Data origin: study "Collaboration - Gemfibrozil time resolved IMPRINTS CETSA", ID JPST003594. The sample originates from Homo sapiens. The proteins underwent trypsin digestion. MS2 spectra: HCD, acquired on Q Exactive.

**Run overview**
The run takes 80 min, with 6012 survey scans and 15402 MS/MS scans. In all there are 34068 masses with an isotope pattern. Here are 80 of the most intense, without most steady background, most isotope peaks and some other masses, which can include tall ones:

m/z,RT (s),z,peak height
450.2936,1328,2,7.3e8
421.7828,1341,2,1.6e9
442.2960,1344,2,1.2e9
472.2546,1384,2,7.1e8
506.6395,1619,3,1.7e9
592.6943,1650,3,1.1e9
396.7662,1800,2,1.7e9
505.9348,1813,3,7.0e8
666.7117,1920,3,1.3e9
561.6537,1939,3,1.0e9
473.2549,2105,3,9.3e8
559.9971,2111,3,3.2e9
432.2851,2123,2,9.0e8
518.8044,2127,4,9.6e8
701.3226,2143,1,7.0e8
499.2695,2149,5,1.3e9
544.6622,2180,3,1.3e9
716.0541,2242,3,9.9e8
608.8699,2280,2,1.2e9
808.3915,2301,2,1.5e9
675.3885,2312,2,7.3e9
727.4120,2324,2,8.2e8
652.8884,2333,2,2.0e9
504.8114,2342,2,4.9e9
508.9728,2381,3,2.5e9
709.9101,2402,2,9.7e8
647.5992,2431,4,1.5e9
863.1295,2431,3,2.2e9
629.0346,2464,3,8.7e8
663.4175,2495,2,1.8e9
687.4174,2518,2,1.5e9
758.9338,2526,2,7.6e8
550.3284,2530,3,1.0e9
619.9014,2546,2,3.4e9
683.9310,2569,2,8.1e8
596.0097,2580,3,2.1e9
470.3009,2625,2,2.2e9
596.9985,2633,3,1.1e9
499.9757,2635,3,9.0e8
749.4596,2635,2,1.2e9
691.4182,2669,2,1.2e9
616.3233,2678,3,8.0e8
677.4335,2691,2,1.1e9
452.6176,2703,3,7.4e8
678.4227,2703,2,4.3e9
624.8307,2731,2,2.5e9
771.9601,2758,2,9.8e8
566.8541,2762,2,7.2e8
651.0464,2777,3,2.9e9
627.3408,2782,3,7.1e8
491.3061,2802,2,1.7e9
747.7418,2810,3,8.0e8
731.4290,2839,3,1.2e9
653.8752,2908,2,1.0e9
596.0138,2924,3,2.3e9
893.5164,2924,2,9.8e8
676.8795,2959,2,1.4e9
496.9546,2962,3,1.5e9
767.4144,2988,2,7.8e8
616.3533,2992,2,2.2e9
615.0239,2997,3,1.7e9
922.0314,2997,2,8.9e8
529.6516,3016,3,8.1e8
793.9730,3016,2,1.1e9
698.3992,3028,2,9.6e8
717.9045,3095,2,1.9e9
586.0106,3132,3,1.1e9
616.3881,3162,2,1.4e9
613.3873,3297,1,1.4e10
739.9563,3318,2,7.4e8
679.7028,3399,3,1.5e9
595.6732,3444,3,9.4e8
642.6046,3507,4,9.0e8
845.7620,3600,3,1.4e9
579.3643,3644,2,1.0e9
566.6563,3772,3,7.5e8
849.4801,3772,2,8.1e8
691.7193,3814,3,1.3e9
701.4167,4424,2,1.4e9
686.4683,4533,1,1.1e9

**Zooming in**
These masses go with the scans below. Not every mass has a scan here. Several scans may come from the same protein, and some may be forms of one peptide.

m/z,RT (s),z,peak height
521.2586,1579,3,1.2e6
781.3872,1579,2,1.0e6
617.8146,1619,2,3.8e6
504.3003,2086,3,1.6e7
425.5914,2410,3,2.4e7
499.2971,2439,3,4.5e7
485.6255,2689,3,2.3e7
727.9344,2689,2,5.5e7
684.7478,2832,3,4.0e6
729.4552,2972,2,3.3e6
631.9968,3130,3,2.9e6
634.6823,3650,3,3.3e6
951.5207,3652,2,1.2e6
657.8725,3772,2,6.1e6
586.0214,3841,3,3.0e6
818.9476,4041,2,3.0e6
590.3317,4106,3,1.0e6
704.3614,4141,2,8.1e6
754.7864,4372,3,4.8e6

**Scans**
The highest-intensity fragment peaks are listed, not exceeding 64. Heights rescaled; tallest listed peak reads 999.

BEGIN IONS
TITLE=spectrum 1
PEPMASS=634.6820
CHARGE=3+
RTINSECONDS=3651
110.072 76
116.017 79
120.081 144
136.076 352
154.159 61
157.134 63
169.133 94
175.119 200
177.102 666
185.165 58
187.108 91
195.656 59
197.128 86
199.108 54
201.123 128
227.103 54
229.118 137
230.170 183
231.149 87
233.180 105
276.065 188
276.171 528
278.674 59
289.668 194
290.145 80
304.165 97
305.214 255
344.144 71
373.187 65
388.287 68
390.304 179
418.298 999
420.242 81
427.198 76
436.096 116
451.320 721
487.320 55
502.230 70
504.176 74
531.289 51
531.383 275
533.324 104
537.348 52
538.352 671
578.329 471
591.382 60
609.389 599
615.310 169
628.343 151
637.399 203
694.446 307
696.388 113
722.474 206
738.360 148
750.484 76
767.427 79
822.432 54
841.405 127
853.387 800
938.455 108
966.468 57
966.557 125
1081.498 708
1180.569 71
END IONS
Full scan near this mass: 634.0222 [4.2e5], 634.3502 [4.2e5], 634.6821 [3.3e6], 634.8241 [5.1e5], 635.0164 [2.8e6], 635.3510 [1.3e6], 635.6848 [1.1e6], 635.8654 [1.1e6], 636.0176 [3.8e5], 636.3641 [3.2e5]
Likeliest peptide: [TMTpro]-IC[Carbamidomethyl]C[Carbamidomethyl]DLDVLASK[TMTpro]
Estimated confidence: 99%
Protein: Propionyl-CoA carboxylase beta chain, mitochondrial (PCCB, P05166)
Peak assignments: 418.298 (b1) | 853.387 (b4) | 451.320 (y1) | 1081.498 (b6) | 538.352 (y2) | 609.389 (y3) | 578.329 (b2) | 305.214 (cleaved tag) | 722.474 (y4) | 276.065 (int. C[Carbamidomethyl]D) | 390.304 (a1) | 738.360 (b3) | 229.118 (int. DL) | 201.123 (int. DL-CO) | 436.096 (int. C[Carbamidomethyl]C[Carbamidomethyl]D) | 504.176 (int. C[Carbamidomethyl]DLD) | 344.144 (int. DLD) | 1180.569 (b7) | 591.382 (y3-H2O) | 966.468 (b5)

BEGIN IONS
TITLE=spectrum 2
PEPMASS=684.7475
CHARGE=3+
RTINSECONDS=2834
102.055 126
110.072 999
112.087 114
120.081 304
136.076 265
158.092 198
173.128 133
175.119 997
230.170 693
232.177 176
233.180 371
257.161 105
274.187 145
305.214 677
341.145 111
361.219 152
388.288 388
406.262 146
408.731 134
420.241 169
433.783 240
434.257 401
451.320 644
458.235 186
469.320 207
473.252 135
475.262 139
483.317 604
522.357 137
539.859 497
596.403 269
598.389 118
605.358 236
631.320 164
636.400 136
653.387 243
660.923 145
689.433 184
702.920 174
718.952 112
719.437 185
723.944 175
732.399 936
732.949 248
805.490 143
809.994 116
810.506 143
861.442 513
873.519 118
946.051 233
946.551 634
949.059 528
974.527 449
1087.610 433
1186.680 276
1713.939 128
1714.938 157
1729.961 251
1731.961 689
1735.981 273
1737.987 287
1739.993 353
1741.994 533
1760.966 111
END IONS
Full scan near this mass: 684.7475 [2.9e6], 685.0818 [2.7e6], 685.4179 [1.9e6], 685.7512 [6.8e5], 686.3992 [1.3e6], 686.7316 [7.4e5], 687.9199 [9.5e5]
Likeliest peptide: [TMTpro]-EK[TMTpro]VLIEGSINSVR
Estimated confidence: 99%
Protein: Actin-related protein 2/3 complex subunit 4 (ARPC4, P59998)
Peak assignments: 175.119 (y1) | 732.399 (y7) | 305.214 (cleaved tag) | 483.317 (b3^2) | 861.442 (y8) | 539.859 (b4^2) | 974.527 (y9) | 1087.610 (y10) | 434.257 (b1) | 1186.680 (y11) | 596.403 (b5^2) | 732.949 (b8^2) | 433.783 (b2^2) | 158.092 (y1-NH3) | 458.235 (y4-NH3) | 689.433 (b7^2) | 723.944 (b8-H2O^2) | 361.219 (y3) | 406.262 (a1) | 660.923 (b6^2) | 274.187 (y2) | 475.262 (y4) | 102.055 (imm E) | 809.994 (y12^2) | 112.087 (imm R-NH3) | 257.161 (y2-NH3)

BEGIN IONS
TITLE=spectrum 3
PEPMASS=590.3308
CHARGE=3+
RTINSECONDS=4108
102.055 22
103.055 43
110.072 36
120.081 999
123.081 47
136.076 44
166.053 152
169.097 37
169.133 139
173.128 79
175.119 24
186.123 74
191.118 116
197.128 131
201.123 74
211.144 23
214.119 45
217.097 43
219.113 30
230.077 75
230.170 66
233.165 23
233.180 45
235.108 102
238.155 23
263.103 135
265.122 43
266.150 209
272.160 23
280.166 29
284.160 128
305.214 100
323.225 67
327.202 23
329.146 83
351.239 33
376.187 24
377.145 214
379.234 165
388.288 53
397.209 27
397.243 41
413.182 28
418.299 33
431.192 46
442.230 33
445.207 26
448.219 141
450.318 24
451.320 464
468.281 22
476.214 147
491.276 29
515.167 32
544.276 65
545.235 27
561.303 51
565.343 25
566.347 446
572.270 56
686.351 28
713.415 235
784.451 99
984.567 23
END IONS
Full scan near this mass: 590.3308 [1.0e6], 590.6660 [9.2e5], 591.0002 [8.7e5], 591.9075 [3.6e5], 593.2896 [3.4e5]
Likeliest peptide: FDNVLPVSLAFDK[TMTpro]
Estimated confidence: 99%
Protein: Ubiquitin-like modifier-activating enzyme ATG7 (ATG7, O95352)
Peak assignments: 120.081 (imm F) | 451.320 (y1) | 566.347 (y2) | 713.415 (y3) | 377.145 (b3) | 266.150 (int. PVS-H2O) | 476.214 (b4) | 448.219 (a4) | 169.133 (int. PV-CO) | 263.103 (b2) | 197.128 (int. PV) | 284.160 (int. PVS) | 191.118 (int. AF-CO) | 235.108 (a2) | 305.214 (cleaved tag) | 784.451 (y4) | 329.146 (int. DNV) | 173.128 (int. SL-CO) | 230.077 (int. DN) | 186.123 (int. NV-CO) | 201.123 (int. SL) | 572.270 (b5-NH3) | 214.119 (int. NV) | 397.243 (int. LPVS) | 442.230 (int. DNVL) | 219.113 (int. AF) | 686.351 (b6) | 327.202 (int. NVL) | 984.567 (y6) | 272.160 (int. SLA) | 211.144 (int. LP) | 468.281 (int. PVSLA)

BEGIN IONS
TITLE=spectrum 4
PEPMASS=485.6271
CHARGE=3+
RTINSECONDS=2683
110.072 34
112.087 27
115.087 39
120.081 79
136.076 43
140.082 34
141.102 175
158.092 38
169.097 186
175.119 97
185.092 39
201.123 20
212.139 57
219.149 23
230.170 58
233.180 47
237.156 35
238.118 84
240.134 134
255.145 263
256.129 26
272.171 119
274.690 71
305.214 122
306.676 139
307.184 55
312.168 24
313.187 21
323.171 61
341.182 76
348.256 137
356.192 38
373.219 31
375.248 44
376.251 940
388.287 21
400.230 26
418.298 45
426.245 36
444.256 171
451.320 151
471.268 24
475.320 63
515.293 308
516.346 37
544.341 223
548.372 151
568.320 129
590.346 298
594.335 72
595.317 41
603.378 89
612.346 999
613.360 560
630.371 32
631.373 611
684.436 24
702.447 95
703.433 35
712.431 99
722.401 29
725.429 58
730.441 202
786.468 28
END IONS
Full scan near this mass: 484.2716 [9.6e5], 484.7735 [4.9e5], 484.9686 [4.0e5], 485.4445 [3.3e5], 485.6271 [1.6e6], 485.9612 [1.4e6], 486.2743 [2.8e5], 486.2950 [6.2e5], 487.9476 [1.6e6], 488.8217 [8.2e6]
Likeliest peptide: [TMTpro]-APASVLPAATPR
Estimated confidence: 99%
Protein: cAMP-dependent protein kinase type II-alpha regulatory subunit (PRKAR2A, P13861)
Peak assignments: 612.346 (y6) | 376.251 (b1) | 631.373 (b4) | 613.360 (b4-H2O) | 515.293 (y5) | 255.145 (y2-NH3) | 544.341 (b3) | 730.441 (b5) | 169.097 (int. PA) | 141.102 (int. PA-CO) | 444.256 (y4) | 306.676 (y6^2) | 348.256 (a1) | 240.134 (int. PAA) | 305.214 (cleaved tag) | 272.171 (y2) | 712.431 (b5-H2O) | 175.119 (y1) | 702.447 (a5) | 603.378 (a4) | 238.118 (int. PAS-H2O) | 341.182 (int. PAAT) | 594.335 (y6-H2O) | 725.429 (y7) | 595.317 (y6-NH3) | 356.192 (y3-NH3) | 158.092 (y1-NH3) | 516.346 (a3) | 426.245 (y4-H2O) | 373.219 (y3) | 112.087 (imm R-NH3) | 256.129 (int. PAS)

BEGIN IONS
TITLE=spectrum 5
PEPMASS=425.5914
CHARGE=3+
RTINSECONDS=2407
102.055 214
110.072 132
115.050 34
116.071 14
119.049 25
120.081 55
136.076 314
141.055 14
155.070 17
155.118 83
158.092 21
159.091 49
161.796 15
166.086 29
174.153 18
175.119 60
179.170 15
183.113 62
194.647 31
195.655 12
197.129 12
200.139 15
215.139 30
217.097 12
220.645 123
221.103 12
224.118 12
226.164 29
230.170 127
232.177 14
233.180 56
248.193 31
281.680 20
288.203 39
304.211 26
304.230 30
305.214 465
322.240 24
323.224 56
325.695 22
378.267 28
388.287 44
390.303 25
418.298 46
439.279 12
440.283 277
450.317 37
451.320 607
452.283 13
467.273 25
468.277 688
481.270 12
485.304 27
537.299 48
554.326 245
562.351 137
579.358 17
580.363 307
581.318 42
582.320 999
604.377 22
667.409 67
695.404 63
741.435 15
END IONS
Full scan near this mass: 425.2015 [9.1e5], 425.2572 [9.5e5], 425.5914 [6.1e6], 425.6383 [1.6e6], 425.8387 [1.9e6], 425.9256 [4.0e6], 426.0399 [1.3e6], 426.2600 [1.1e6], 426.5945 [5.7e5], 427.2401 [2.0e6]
Likeliest peptide: no reliable match

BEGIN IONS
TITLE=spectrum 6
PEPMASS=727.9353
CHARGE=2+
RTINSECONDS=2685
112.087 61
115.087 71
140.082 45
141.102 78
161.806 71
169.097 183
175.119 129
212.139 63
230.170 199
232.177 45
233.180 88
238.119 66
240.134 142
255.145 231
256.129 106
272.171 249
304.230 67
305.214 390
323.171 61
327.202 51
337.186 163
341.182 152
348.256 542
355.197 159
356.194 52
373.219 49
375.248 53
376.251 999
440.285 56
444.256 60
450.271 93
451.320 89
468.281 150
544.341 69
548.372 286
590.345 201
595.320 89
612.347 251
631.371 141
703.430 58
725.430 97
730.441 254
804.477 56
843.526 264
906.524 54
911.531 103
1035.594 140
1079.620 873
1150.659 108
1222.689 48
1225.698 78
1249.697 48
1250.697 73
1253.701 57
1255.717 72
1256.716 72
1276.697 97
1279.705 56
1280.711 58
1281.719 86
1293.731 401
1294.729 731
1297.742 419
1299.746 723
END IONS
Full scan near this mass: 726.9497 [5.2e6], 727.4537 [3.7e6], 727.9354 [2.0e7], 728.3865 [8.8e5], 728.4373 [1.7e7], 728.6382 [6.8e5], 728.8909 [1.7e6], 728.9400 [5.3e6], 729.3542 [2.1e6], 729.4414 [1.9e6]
Same neutral mass as scan 4, at another charge and at about the same time. Recurring here: scan 4's b4, b5, y1, y2, y3, y4, y6 and y7.
Likeliest peptide: [TMTpro]-APASVLPAATPR
Estimated confidence: 99%
Protein: cAMP-dependent protein kinase type II-alpha regulatory subunit (PRKAR2A, P13861)
Peak assignments: 376.251 (b1) | 1079.620 (y11) | 348.256 (a1) | 305.214 (cleaved tag) | 843.526 (b6) | 730.441 (b5) | 612.347 (y6) | 272.171 (y2) | 255.145 (y2-NH3) | 169.097 (int. PA) | 355.197 (int. PASV) | 341.182 (int. PAAT) | 468.281 (int. PASVL) | 240.134 (int. PAA) | 631.371 (b4) | 175.119 (y1) | 256.129 (int. PAS) | 911.531 (y9) | 725.430 (y7) | 595.320 (y6-NH3) | 141.102 (int. PA-CO) | 544.341 (b3) | 238.119 (int. PAS-H2O) | 112.087 (imm R-NH3) | 444.256 (y4) | 356.194 (y3-NH3) | 373.219 (y3)

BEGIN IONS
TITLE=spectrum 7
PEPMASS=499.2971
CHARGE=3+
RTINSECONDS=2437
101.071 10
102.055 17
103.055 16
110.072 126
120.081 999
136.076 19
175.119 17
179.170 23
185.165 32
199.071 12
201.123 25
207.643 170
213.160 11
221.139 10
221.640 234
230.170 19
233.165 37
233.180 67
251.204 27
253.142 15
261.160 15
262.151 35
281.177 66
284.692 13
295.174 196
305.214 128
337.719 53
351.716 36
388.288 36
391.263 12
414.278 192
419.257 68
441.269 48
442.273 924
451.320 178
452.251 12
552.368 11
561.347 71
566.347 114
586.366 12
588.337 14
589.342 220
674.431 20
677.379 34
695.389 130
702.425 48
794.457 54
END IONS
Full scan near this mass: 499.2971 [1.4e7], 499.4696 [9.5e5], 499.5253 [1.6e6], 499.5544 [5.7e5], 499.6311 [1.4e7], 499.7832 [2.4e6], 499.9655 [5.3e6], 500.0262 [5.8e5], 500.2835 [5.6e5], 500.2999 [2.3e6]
Likeliest peptide: [TMTpro]-HFLVEDK[TMTpro]
Estimated confidence: 99%
Protein: Protein transport protein Sec24C (SEC24C, P53992)
Peak assignments: 120.081 (imm F) | 442.273 (b1) | 221.640 (b1^2) | 589.342 (b2) | 295.174 (b2^2) | 414.278 (a1) | 451.320 (y1) | 695.389 (y3) | 305.214 (cleaved tag) | 110.072 (imm H) | 566.347 (y2) | 561.347 (a2) | 794.457 (y4) | 702.425 (b3) | 233.165 (int. FL-CO) | 351.716 (b3^2) | 677.379 (y3-H2O) | 185.165 (int. LV-CO) | 674.431 (a3) | 102.055 (imm E) | 261.160 (int. FL) | 213.160 (int. LV)

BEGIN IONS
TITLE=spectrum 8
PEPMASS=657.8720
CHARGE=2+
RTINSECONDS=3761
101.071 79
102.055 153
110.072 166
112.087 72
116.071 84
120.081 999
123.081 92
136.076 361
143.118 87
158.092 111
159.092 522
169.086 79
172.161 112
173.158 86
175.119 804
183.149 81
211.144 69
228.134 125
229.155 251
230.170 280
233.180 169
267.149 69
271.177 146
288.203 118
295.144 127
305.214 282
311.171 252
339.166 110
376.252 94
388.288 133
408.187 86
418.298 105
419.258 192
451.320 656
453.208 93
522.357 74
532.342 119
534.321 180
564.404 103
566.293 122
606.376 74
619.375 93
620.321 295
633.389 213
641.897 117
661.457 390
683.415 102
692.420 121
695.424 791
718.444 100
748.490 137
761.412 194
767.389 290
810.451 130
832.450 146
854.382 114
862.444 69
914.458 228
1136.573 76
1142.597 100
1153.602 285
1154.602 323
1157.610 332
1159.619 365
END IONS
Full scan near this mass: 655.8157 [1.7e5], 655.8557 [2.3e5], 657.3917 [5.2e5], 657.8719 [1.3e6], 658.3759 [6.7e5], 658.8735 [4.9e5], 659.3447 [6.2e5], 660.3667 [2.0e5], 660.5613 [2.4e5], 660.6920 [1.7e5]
Likeliest peptide: [TMTpro]-AEN[Deamidated]FFILR
Estimated confidence: 99%
Protein: Actin-related protein 2/3 complex subunit 4 (ARPC4, P59998)
Peak assignments: 120.081 (imm F) | 175.119 (y1) | 695.424 (y5) | 620.321 (b3) | 767.389 (b4) | 305.214 (cleaved tag) | 914.458 (b5) | 102.055 (imm E) | 271.177 (y2-NH3) | 810.451 (y6) | 288.203 (y2) | 158.092 (y1-NH3) | 376.252 (b1) | 112.087 (imm R-NH3)

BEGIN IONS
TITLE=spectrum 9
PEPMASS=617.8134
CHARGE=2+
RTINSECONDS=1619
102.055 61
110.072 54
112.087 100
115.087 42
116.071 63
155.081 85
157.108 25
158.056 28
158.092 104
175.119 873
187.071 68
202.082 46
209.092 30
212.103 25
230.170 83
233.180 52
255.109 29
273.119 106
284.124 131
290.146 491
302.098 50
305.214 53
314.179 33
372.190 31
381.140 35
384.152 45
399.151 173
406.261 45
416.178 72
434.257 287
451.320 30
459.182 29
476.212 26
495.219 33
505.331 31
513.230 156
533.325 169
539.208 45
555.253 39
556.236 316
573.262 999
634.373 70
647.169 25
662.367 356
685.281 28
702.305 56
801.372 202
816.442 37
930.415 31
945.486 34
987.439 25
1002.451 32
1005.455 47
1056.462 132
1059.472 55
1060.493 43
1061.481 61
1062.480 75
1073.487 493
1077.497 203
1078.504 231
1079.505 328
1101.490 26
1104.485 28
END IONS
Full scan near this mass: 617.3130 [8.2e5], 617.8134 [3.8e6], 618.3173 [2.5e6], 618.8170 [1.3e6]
Likeliest peptide: [TMTpro]-EVEPGEDR
Estimated confidence: 99%
Protein: N-alpha-acetyltransferase 30 (NAA30, Q147X3)
Peak assignments: 573.262 (y5) | 175.119 (y1) | 290.146 (y2) | 662.367 (b3) | 556.236 (y5-NH3) | 434.257 (b1) | 801.372 (y7) | 399.151 (int. PGED) | 533.325 (b2) | 284.124 (int. EPG) | 273.119 (y2-NH3) | 158.092 (y1-NH3) | 112.087 (imm R-NH3) | 155.081 (int. PG) | 634.373 (a3) | 187.071 (int. GE) | 102.055 (imm E) | 702.305 (y6) | 305.214 (cleaved tag) | 302.098 (int. GED) | 406.261 (a1) | 555.253 (y5-H2O) | 816.442 (b5) | 945.486 (b6) | 505.331 (a2) | 459.182 (y4-NH3) | 685.281 (y6-NH3) | 476.212 (y4) | 157.108 (y1-H2O)

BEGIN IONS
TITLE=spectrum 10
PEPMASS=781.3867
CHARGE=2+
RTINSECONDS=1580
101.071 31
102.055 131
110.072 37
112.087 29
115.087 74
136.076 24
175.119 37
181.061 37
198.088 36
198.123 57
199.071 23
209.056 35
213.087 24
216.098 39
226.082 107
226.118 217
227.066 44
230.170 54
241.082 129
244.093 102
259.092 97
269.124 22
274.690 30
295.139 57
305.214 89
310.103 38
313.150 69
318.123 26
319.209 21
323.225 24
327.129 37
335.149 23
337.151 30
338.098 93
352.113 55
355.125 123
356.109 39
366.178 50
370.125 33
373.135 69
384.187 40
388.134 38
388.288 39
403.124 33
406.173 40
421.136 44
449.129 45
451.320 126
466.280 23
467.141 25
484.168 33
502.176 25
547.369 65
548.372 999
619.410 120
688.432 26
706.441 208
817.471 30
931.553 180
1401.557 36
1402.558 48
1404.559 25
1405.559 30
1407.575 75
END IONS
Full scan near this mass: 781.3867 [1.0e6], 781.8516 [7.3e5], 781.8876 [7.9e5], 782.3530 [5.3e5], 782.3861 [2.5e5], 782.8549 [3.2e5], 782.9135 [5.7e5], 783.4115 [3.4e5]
Likeliest peptide: ENEEEPQSAPK[TMTpro]
Estimated confidence: 99%
Protein: Transcription elongation factor A protein-like 1 (TCEAL1, Q15170)
Peak assignments: 548.372 (y2) | 226.118 (int. PQ) | 706.441 (y4) | 931.553 (y6) | 102.055 (a1) | 241.082 (int. EE-H2O) | 451.320 (y1) | 355.125 (b3-H2O) | 619.410 (y3) | 226.082 (b2-H2O) | 244.093 (b2) | 259.092 (int. EE) | 305.214 (cleaved tag) | 373.135 (b3) | 313.150 (int. PQS) | 198.123 (int. PQ-CO) | 295.139 (int. PQS-H2O) | 227.066 (b2-NH3) | 384.187 (int. PQSA) | 356.109 (b3-NH3) | 216.098 (a2) | 388.134 (int. EEE) | 484.168 (b4-H2O) | 370.125 (int. EEE-H2O) | 101.071 (imm Q) | 817.471 (y5-NH3) | 688.432 (y4-H2O) | 502.176 (b4) | 466.280 (y6^2)

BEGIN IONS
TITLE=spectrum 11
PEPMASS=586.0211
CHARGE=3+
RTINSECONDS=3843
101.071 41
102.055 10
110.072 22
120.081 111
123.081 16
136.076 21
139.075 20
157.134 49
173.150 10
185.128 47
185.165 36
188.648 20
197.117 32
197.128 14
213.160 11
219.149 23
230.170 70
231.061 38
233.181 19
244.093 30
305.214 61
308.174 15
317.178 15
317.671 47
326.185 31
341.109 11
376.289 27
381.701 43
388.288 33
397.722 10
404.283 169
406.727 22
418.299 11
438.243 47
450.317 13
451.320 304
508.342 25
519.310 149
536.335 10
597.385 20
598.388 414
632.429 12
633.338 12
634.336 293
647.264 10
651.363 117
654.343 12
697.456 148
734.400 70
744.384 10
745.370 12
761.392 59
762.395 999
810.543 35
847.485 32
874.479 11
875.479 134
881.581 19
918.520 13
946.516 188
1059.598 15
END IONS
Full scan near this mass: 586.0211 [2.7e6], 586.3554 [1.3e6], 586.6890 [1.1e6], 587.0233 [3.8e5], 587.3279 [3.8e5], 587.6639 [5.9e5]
Likeliest peptide: [TMTpro]-VDDQIAIVFK[TMTpro]
Estimated confidence: 99%
Protein: Serine/threonine-protein phosphatase 2A activator (PTPA, Q15257)
Peak assignments: 762.395 (b4) | 598.388 (y2) | 451.320 (y1) | 634.336 (b3) | 946.516 (b6) | 404.283 (b1) | 519.310 (b2) | 697.456 (y3) | 875.479 (b5) | 120.081 (imm F) | 734.400 (a4) | 305.214 (cleaved tag) | 157.134 (int. IA-CO) | 185.128 (int. IA) | 101.071 (imm Q) | 231.061 (int. DD) | 185.165 (int. IV-CO) | 810.543 (y4) | 847.485 (a5) | 244.093 (int. DQ) | 376.289 (a1) | 881.581 (y5) | 1059.598 (b7) | 918.520 (a6) | 745.370 (b4-NH3) | 213.160 (int. IV) | 744.384 (b4-H2O)

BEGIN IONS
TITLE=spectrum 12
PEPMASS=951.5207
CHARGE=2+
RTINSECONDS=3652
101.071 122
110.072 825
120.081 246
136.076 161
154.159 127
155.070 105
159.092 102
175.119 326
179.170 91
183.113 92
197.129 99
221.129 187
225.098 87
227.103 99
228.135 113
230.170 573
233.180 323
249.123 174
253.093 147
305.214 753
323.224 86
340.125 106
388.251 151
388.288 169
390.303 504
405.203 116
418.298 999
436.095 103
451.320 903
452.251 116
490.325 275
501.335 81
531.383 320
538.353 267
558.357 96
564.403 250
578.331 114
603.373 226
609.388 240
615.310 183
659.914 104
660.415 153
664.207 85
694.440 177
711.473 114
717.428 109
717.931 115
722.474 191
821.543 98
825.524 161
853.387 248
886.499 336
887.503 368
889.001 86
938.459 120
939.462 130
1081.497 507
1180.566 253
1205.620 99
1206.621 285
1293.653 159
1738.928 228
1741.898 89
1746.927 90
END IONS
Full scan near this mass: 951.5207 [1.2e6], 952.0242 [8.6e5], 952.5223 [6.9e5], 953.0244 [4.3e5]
Same neutral mass as scan 1, at another charge and at about the same time. Shared peaks include scan 1's b2, b4, b6, b7, y1, y2, y3 and y4.
Likeliest peptide: [TMTpro]-IC[Carbamidomethyl]C[Carbamidomethyl]DLDVLASK[TMTpro]
Estimated confidence: 99%
Protein: Propionyl-CoA carboxylase beta chain, mitochondrial (PCCB, P05166)
Peak assignments: 418.298 (b1) | 451.320 (y1) | 305.214 (cleaved tag) | 1081.497 (b6) | 390.303 (a1) | 538.353 (y2) | 1180.566 (b7) | 853.387 (b4) | 609.388 (y3) | 722.474 (y4) | 1293.653 (b8) | 578.331 (b2) | 436.095 (int. C[Carbamidomethyl]C[Carbamidomethyl]D) | 821.543 (y5)

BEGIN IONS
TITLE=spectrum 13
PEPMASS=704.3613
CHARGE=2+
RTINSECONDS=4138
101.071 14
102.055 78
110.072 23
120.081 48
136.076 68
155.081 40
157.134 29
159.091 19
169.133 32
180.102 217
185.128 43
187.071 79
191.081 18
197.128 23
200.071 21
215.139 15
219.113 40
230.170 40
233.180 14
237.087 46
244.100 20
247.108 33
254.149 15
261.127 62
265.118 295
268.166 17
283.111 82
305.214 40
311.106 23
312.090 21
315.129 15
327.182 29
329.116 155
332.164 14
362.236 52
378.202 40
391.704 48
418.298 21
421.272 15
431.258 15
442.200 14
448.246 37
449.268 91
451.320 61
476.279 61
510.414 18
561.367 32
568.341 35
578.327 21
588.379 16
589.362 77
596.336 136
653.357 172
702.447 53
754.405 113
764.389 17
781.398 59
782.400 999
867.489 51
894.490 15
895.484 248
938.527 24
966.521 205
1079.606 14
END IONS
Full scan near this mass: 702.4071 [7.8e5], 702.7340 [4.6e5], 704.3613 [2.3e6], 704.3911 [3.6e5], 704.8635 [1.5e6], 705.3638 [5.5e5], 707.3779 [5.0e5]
Likeliest peptide: [TMTpro]-GSFGELALM[Oxidation]Y
Estimated confidence: 99%
Protein: cAMP-dependent protein kinase type II-alpha regulatory subunit (PRKAR2A, P13861) (or a close relative)
Peak assignments: 782.400 (b5) | 265.118 (y2-CH4SO) | 895.484 (b6) | 966.521 (b7) | 653.357 (b4) | 329.116 (y2) | 596.336 (b3) | 754.405 (a5) | 449.268 (b2) | 187.071 (int. GE) | 102.055 (imm E) | 136.076 (imm Y) | 261.127 (int. LM[Oxidation]) | 362.236 (b1) | 867.489 (a6) | 120.081 (imm F) | 185.128 (int. LA) | 378.202 (y3-CH4SO) | 305.214 (cleaved tag) | 568.341 (a3) | 157.134 (int. LA-CO) | 938.527 (a7) | 311.106 (y2-H2O) | 578.327 (b3-H2O) | 764.389 (b5-H2O) | 431.258 (b2-H2O) | 421.272 (a2) | 442.200 (y3) | 1079.606 (b8) | 332.164 (int. ALM[Oxidation])

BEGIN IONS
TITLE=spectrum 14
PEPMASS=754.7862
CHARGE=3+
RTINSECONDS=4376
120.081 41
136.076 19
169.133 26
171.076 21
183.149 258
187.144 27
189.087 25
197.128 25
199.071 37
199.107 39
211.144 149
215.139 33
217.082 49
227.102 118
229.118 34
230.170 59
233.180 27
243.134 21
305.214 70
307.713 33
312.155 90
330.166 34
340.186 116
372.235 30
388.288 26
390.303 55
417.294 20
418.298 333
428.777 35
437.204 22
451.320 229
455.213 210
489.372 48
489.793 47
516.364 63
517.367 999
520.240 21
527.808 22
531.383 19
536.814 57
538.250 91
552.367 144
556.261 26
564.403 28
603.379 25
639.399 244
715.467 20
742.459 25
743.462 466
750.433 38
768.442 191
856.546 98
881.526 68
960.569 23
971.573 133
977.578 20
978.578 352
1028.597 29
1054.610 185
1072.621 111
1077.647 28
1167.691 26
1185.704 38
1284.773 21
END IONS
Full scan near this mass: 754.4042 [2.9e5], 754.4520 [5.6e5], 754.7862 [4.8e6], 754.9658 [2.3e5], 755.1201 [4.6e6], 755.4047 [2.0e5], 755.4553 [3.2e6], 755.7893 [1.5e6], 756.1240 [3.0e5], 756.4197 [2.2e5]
Likeliest peptide: [TMTpro]-LVPELDTIVPLESTK[TMTpro]
Estimated confidence: 99%
Protein: Propionyl-CoA carboxylase beta chain, mitochondrial (PCCB, P05166)
Peak assignments: 517.367 (b2) | 743.462 (b4) | 978.578 (y6) | 418.298 (b1) | 183.149 (int. PL-CO) | 639.399 (y3) | 451.320 (y1) | 455.213 (int. PELD) | 768.442 (y4) | 1054.610 (b7-H2O) | 211.144 (int. PL) | 552.367 (y2) | 971.573 (b6) | 227.102 (int. PE) | 340.186 (int. PEL) | 1072.621 (b7) | 856.546 (b5) | 312.155 (int. LDT-H2O) | 305.214 (cleaved tag) | 881.526 (y5) | 390.303 (a1) | 217.082 (int. DT) | 489.372 (a2) | 489.793 (y6^2) | 199.107 (int. PE-CO) | 1185.704 (b8) | 750.433 (y4-H2O) | 199.071 (int. DT-H2O) | 229.118 (int. LD) | 330.166 (int. LDT) | 215.139 (int. TI) | 1077.647 (y7) | 187.144 (int. TI-CO) | 1167.691 (b8-H2O) | 169.133 (int. VP-CO) | 556.261 (int. PELDT) | 197.128 (int. VP) | 189.087 (int. ST) | 960.569 (y6-H2O) | 243.134 (int. EL) | 1284.773 (b9) | 171.076 (int. ST-H2O) | 715.467 (a4)

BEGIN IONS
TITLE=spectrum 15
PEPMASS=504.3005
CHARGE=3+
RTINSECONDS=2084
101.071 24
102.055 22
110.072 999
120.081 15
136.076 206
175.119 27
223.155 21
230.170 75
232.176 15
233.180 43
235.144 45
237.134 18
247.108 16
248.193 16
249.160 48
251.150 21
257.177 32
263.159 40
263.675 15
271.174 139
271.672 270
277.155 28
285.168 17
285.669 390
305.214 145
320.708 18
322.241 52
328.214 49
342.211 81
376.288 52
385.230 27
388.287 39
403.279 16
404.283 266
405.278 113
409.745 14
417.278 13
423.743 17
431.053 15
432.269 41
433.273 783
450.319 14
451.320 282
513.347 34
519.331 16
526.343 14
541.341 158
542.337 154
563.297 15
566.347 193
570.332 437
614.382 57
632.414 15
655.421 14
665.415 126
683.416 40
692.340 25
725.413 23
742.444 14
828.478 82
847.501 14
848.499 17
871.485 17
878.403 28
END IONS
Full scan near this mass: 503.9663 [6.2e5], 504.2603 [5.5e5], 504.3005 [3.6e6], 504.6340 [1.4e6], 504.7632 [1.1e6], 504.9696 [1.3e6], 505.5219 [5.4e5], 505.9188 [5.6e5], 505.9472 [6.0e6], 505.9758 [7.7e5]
Likeliest peptide: [TMTpro]-QHLYVDK[TMTpro]
Estimated confidence: 99%
Protein: Succinate--CoA ligase [ADP/GDP-forming] subunit alpha, mitochondrial (SUCLG1, P53597)
Peak assignments: 110.072 (imm H) | 433.273 (b1) | 570.332 (b2) | 285.669 (b2^2) | 451.320 (y1) | 136.076 (imm Y) | 566.347 (y2) | 542.337 (a2) | 305.214 (cleaved tag) | 665.415 (y3) | 405.278 (a1) | 828.478 (y4) | 342.211 (b3^2) | 683.416 (b3) | 277.155 (b2-NH3^2) | 101.071 (imm Q) | 251.150 (int. HL) | 223.155 (int. HL-CO) | 423.743 (b4^2) | 655.421 (a3)

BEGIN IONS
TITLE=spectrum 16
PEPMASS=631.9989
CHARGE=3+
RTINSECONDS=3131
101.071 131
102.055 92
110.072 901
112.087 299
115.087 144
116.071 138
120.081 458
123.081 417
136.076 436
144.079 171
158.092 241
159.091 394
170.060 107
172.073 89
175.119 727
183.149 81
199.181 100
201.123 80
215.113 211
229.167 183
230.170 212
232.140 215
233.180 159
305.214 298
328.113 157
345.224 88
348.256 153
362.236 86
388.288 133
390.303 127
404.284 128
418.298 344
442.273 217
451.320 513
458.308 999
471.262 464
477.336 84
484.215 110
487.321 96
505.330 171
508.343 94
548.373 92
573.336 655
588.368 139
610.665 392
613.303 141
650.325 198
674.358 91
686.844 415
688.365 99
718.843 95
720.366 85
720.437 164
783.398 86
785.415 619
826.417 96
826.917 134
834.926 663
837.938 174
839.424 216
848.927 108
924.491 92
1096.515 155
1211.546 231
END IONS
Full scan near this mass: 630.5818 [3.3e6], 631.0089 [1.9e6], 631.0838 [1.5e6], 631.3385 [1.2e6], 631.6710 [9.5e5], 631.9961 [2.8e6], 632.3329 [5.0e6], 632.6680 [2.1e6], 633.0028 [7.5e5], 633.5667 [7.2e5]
Likeliest peptide: [TMTpro]-LSM[Oxidation]WDRPDDLIGR
Estimated confidence: 99%
Protein: Transcription elongation regulator 1 (TCERG1, O14776)
Peak assignments: 458.308 (y4) | 175.119 (y1) | 573.336 (y5) | 785.415 (y7) | 471.262 (y8^2) | 159.091 (imm W) | 610.665 (parent-CH4SO^3) | 418.298 (b1) | 112.087 (imm R-NH3) | 305.214 (cleaved tag) | 158.092 (y1-NH3) | 232.140 (y2) | 215.113 (y2-NH3) | 505.330 (b2) | 328.113 (int. PDD) | 613.303 (y10-NH3^2) | 588.368 (b3-CH4SO) | 390.303 (a1) | 484.215 (int. DRPD) | 688.365 (y6) | 487.321 (b2-H2O) | 718.843 (b9^2) | 924.491 (y8-NH3) | 345.224 (y3) | 477.336 (a2)

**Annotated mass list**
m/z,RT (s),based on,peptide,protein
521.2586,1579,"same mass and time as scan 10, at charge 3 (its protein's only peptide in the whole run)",ENEEEPQSAPK[TMTpro],TCEAL1 (rests on one peptide)
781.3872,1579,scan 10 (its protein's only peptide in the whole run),ENEEEPQSAPK[TMTpro],TCEAL1 (rests on one peptide)
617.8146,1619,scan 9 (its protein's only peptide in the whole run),[TMTpro]-EVEPGEDR,NAA30 (rests on one peptide)
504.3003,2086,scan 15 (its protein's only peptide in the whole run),[TMTpro]-QHLYVDK[TMTpro],SUCLG1 (rests on one peptide)
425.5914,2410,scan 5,unlabelled,-
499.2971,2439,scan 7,[TMTpro]-HFLVEDK[TMTpro],SEC24C
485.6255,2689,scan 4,[TMTpro]-APASVLPAATPR,PRKAR2A
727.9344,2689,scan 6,[TMTpro]-APASVLPAATPR,PRKAR2A
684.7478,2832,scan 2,[TMTpro]-EK[TMTpro]VLIEGSINSVR,ARPC4
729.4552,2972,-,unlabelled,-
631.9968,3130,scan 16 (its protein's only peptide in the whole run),[TMTpro]-LSM[Oxidation]WDRPDDLIGR,TCERG1 (rests on one peptide)
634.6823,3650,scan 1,[TMTpro]-IC[Carbamidomethyl]C[Carbamidomethyl]DLDVLASK[TMTpro],PCCB
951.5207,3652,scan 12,[TMTpro]-IC[Carbamidomethyl]C[Carbamidomethyl]DLDVLASK[TMTpro],PCCB
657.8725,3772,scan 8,[TMTpro]-AEN[Deamidated]FFILR,ARPC4
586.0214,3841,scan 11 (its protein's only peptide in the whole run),[TMTpro]-VDDQIAIVFK[TMTpro],PTPA (rests on one peptide)
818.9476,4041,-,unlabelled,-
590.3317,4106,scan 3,FDNVLPVSLAFDK[TMTpro],ATG7
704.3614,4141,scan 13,[TMTpro]-GSFGELALM[Oxidation]Y,PRKAR2A (or a close relative)
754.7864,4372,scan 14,[TMTpro]-LVPELDTIVPLESTK[TMTpro],PCCB

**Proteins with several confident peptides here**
- Scans 1, 12 and 14: 2 peptides of Propionyl-CoA carboxylase beta chain, mitochondrial (PCCB, P05166). These scans cover residues 298-312 and 515-525 of its 539 residues.
- Scans 2 and 8: 2 peptides of Actin-related protein 2/3 complex subunit 4 (ARPC4, P59998). These scans cover residues 59-71 and 98-105 of its 168 residues.
- Scans 4, 6 and 13: 2 peptides of cAMP-dependent protein kinase type II-alpha regulatory subunit (PRKAR2A, P13861). These scans cover residues 45-56 and 204-213 of its 404 residues. 1 of the peptides could also come from a close relative.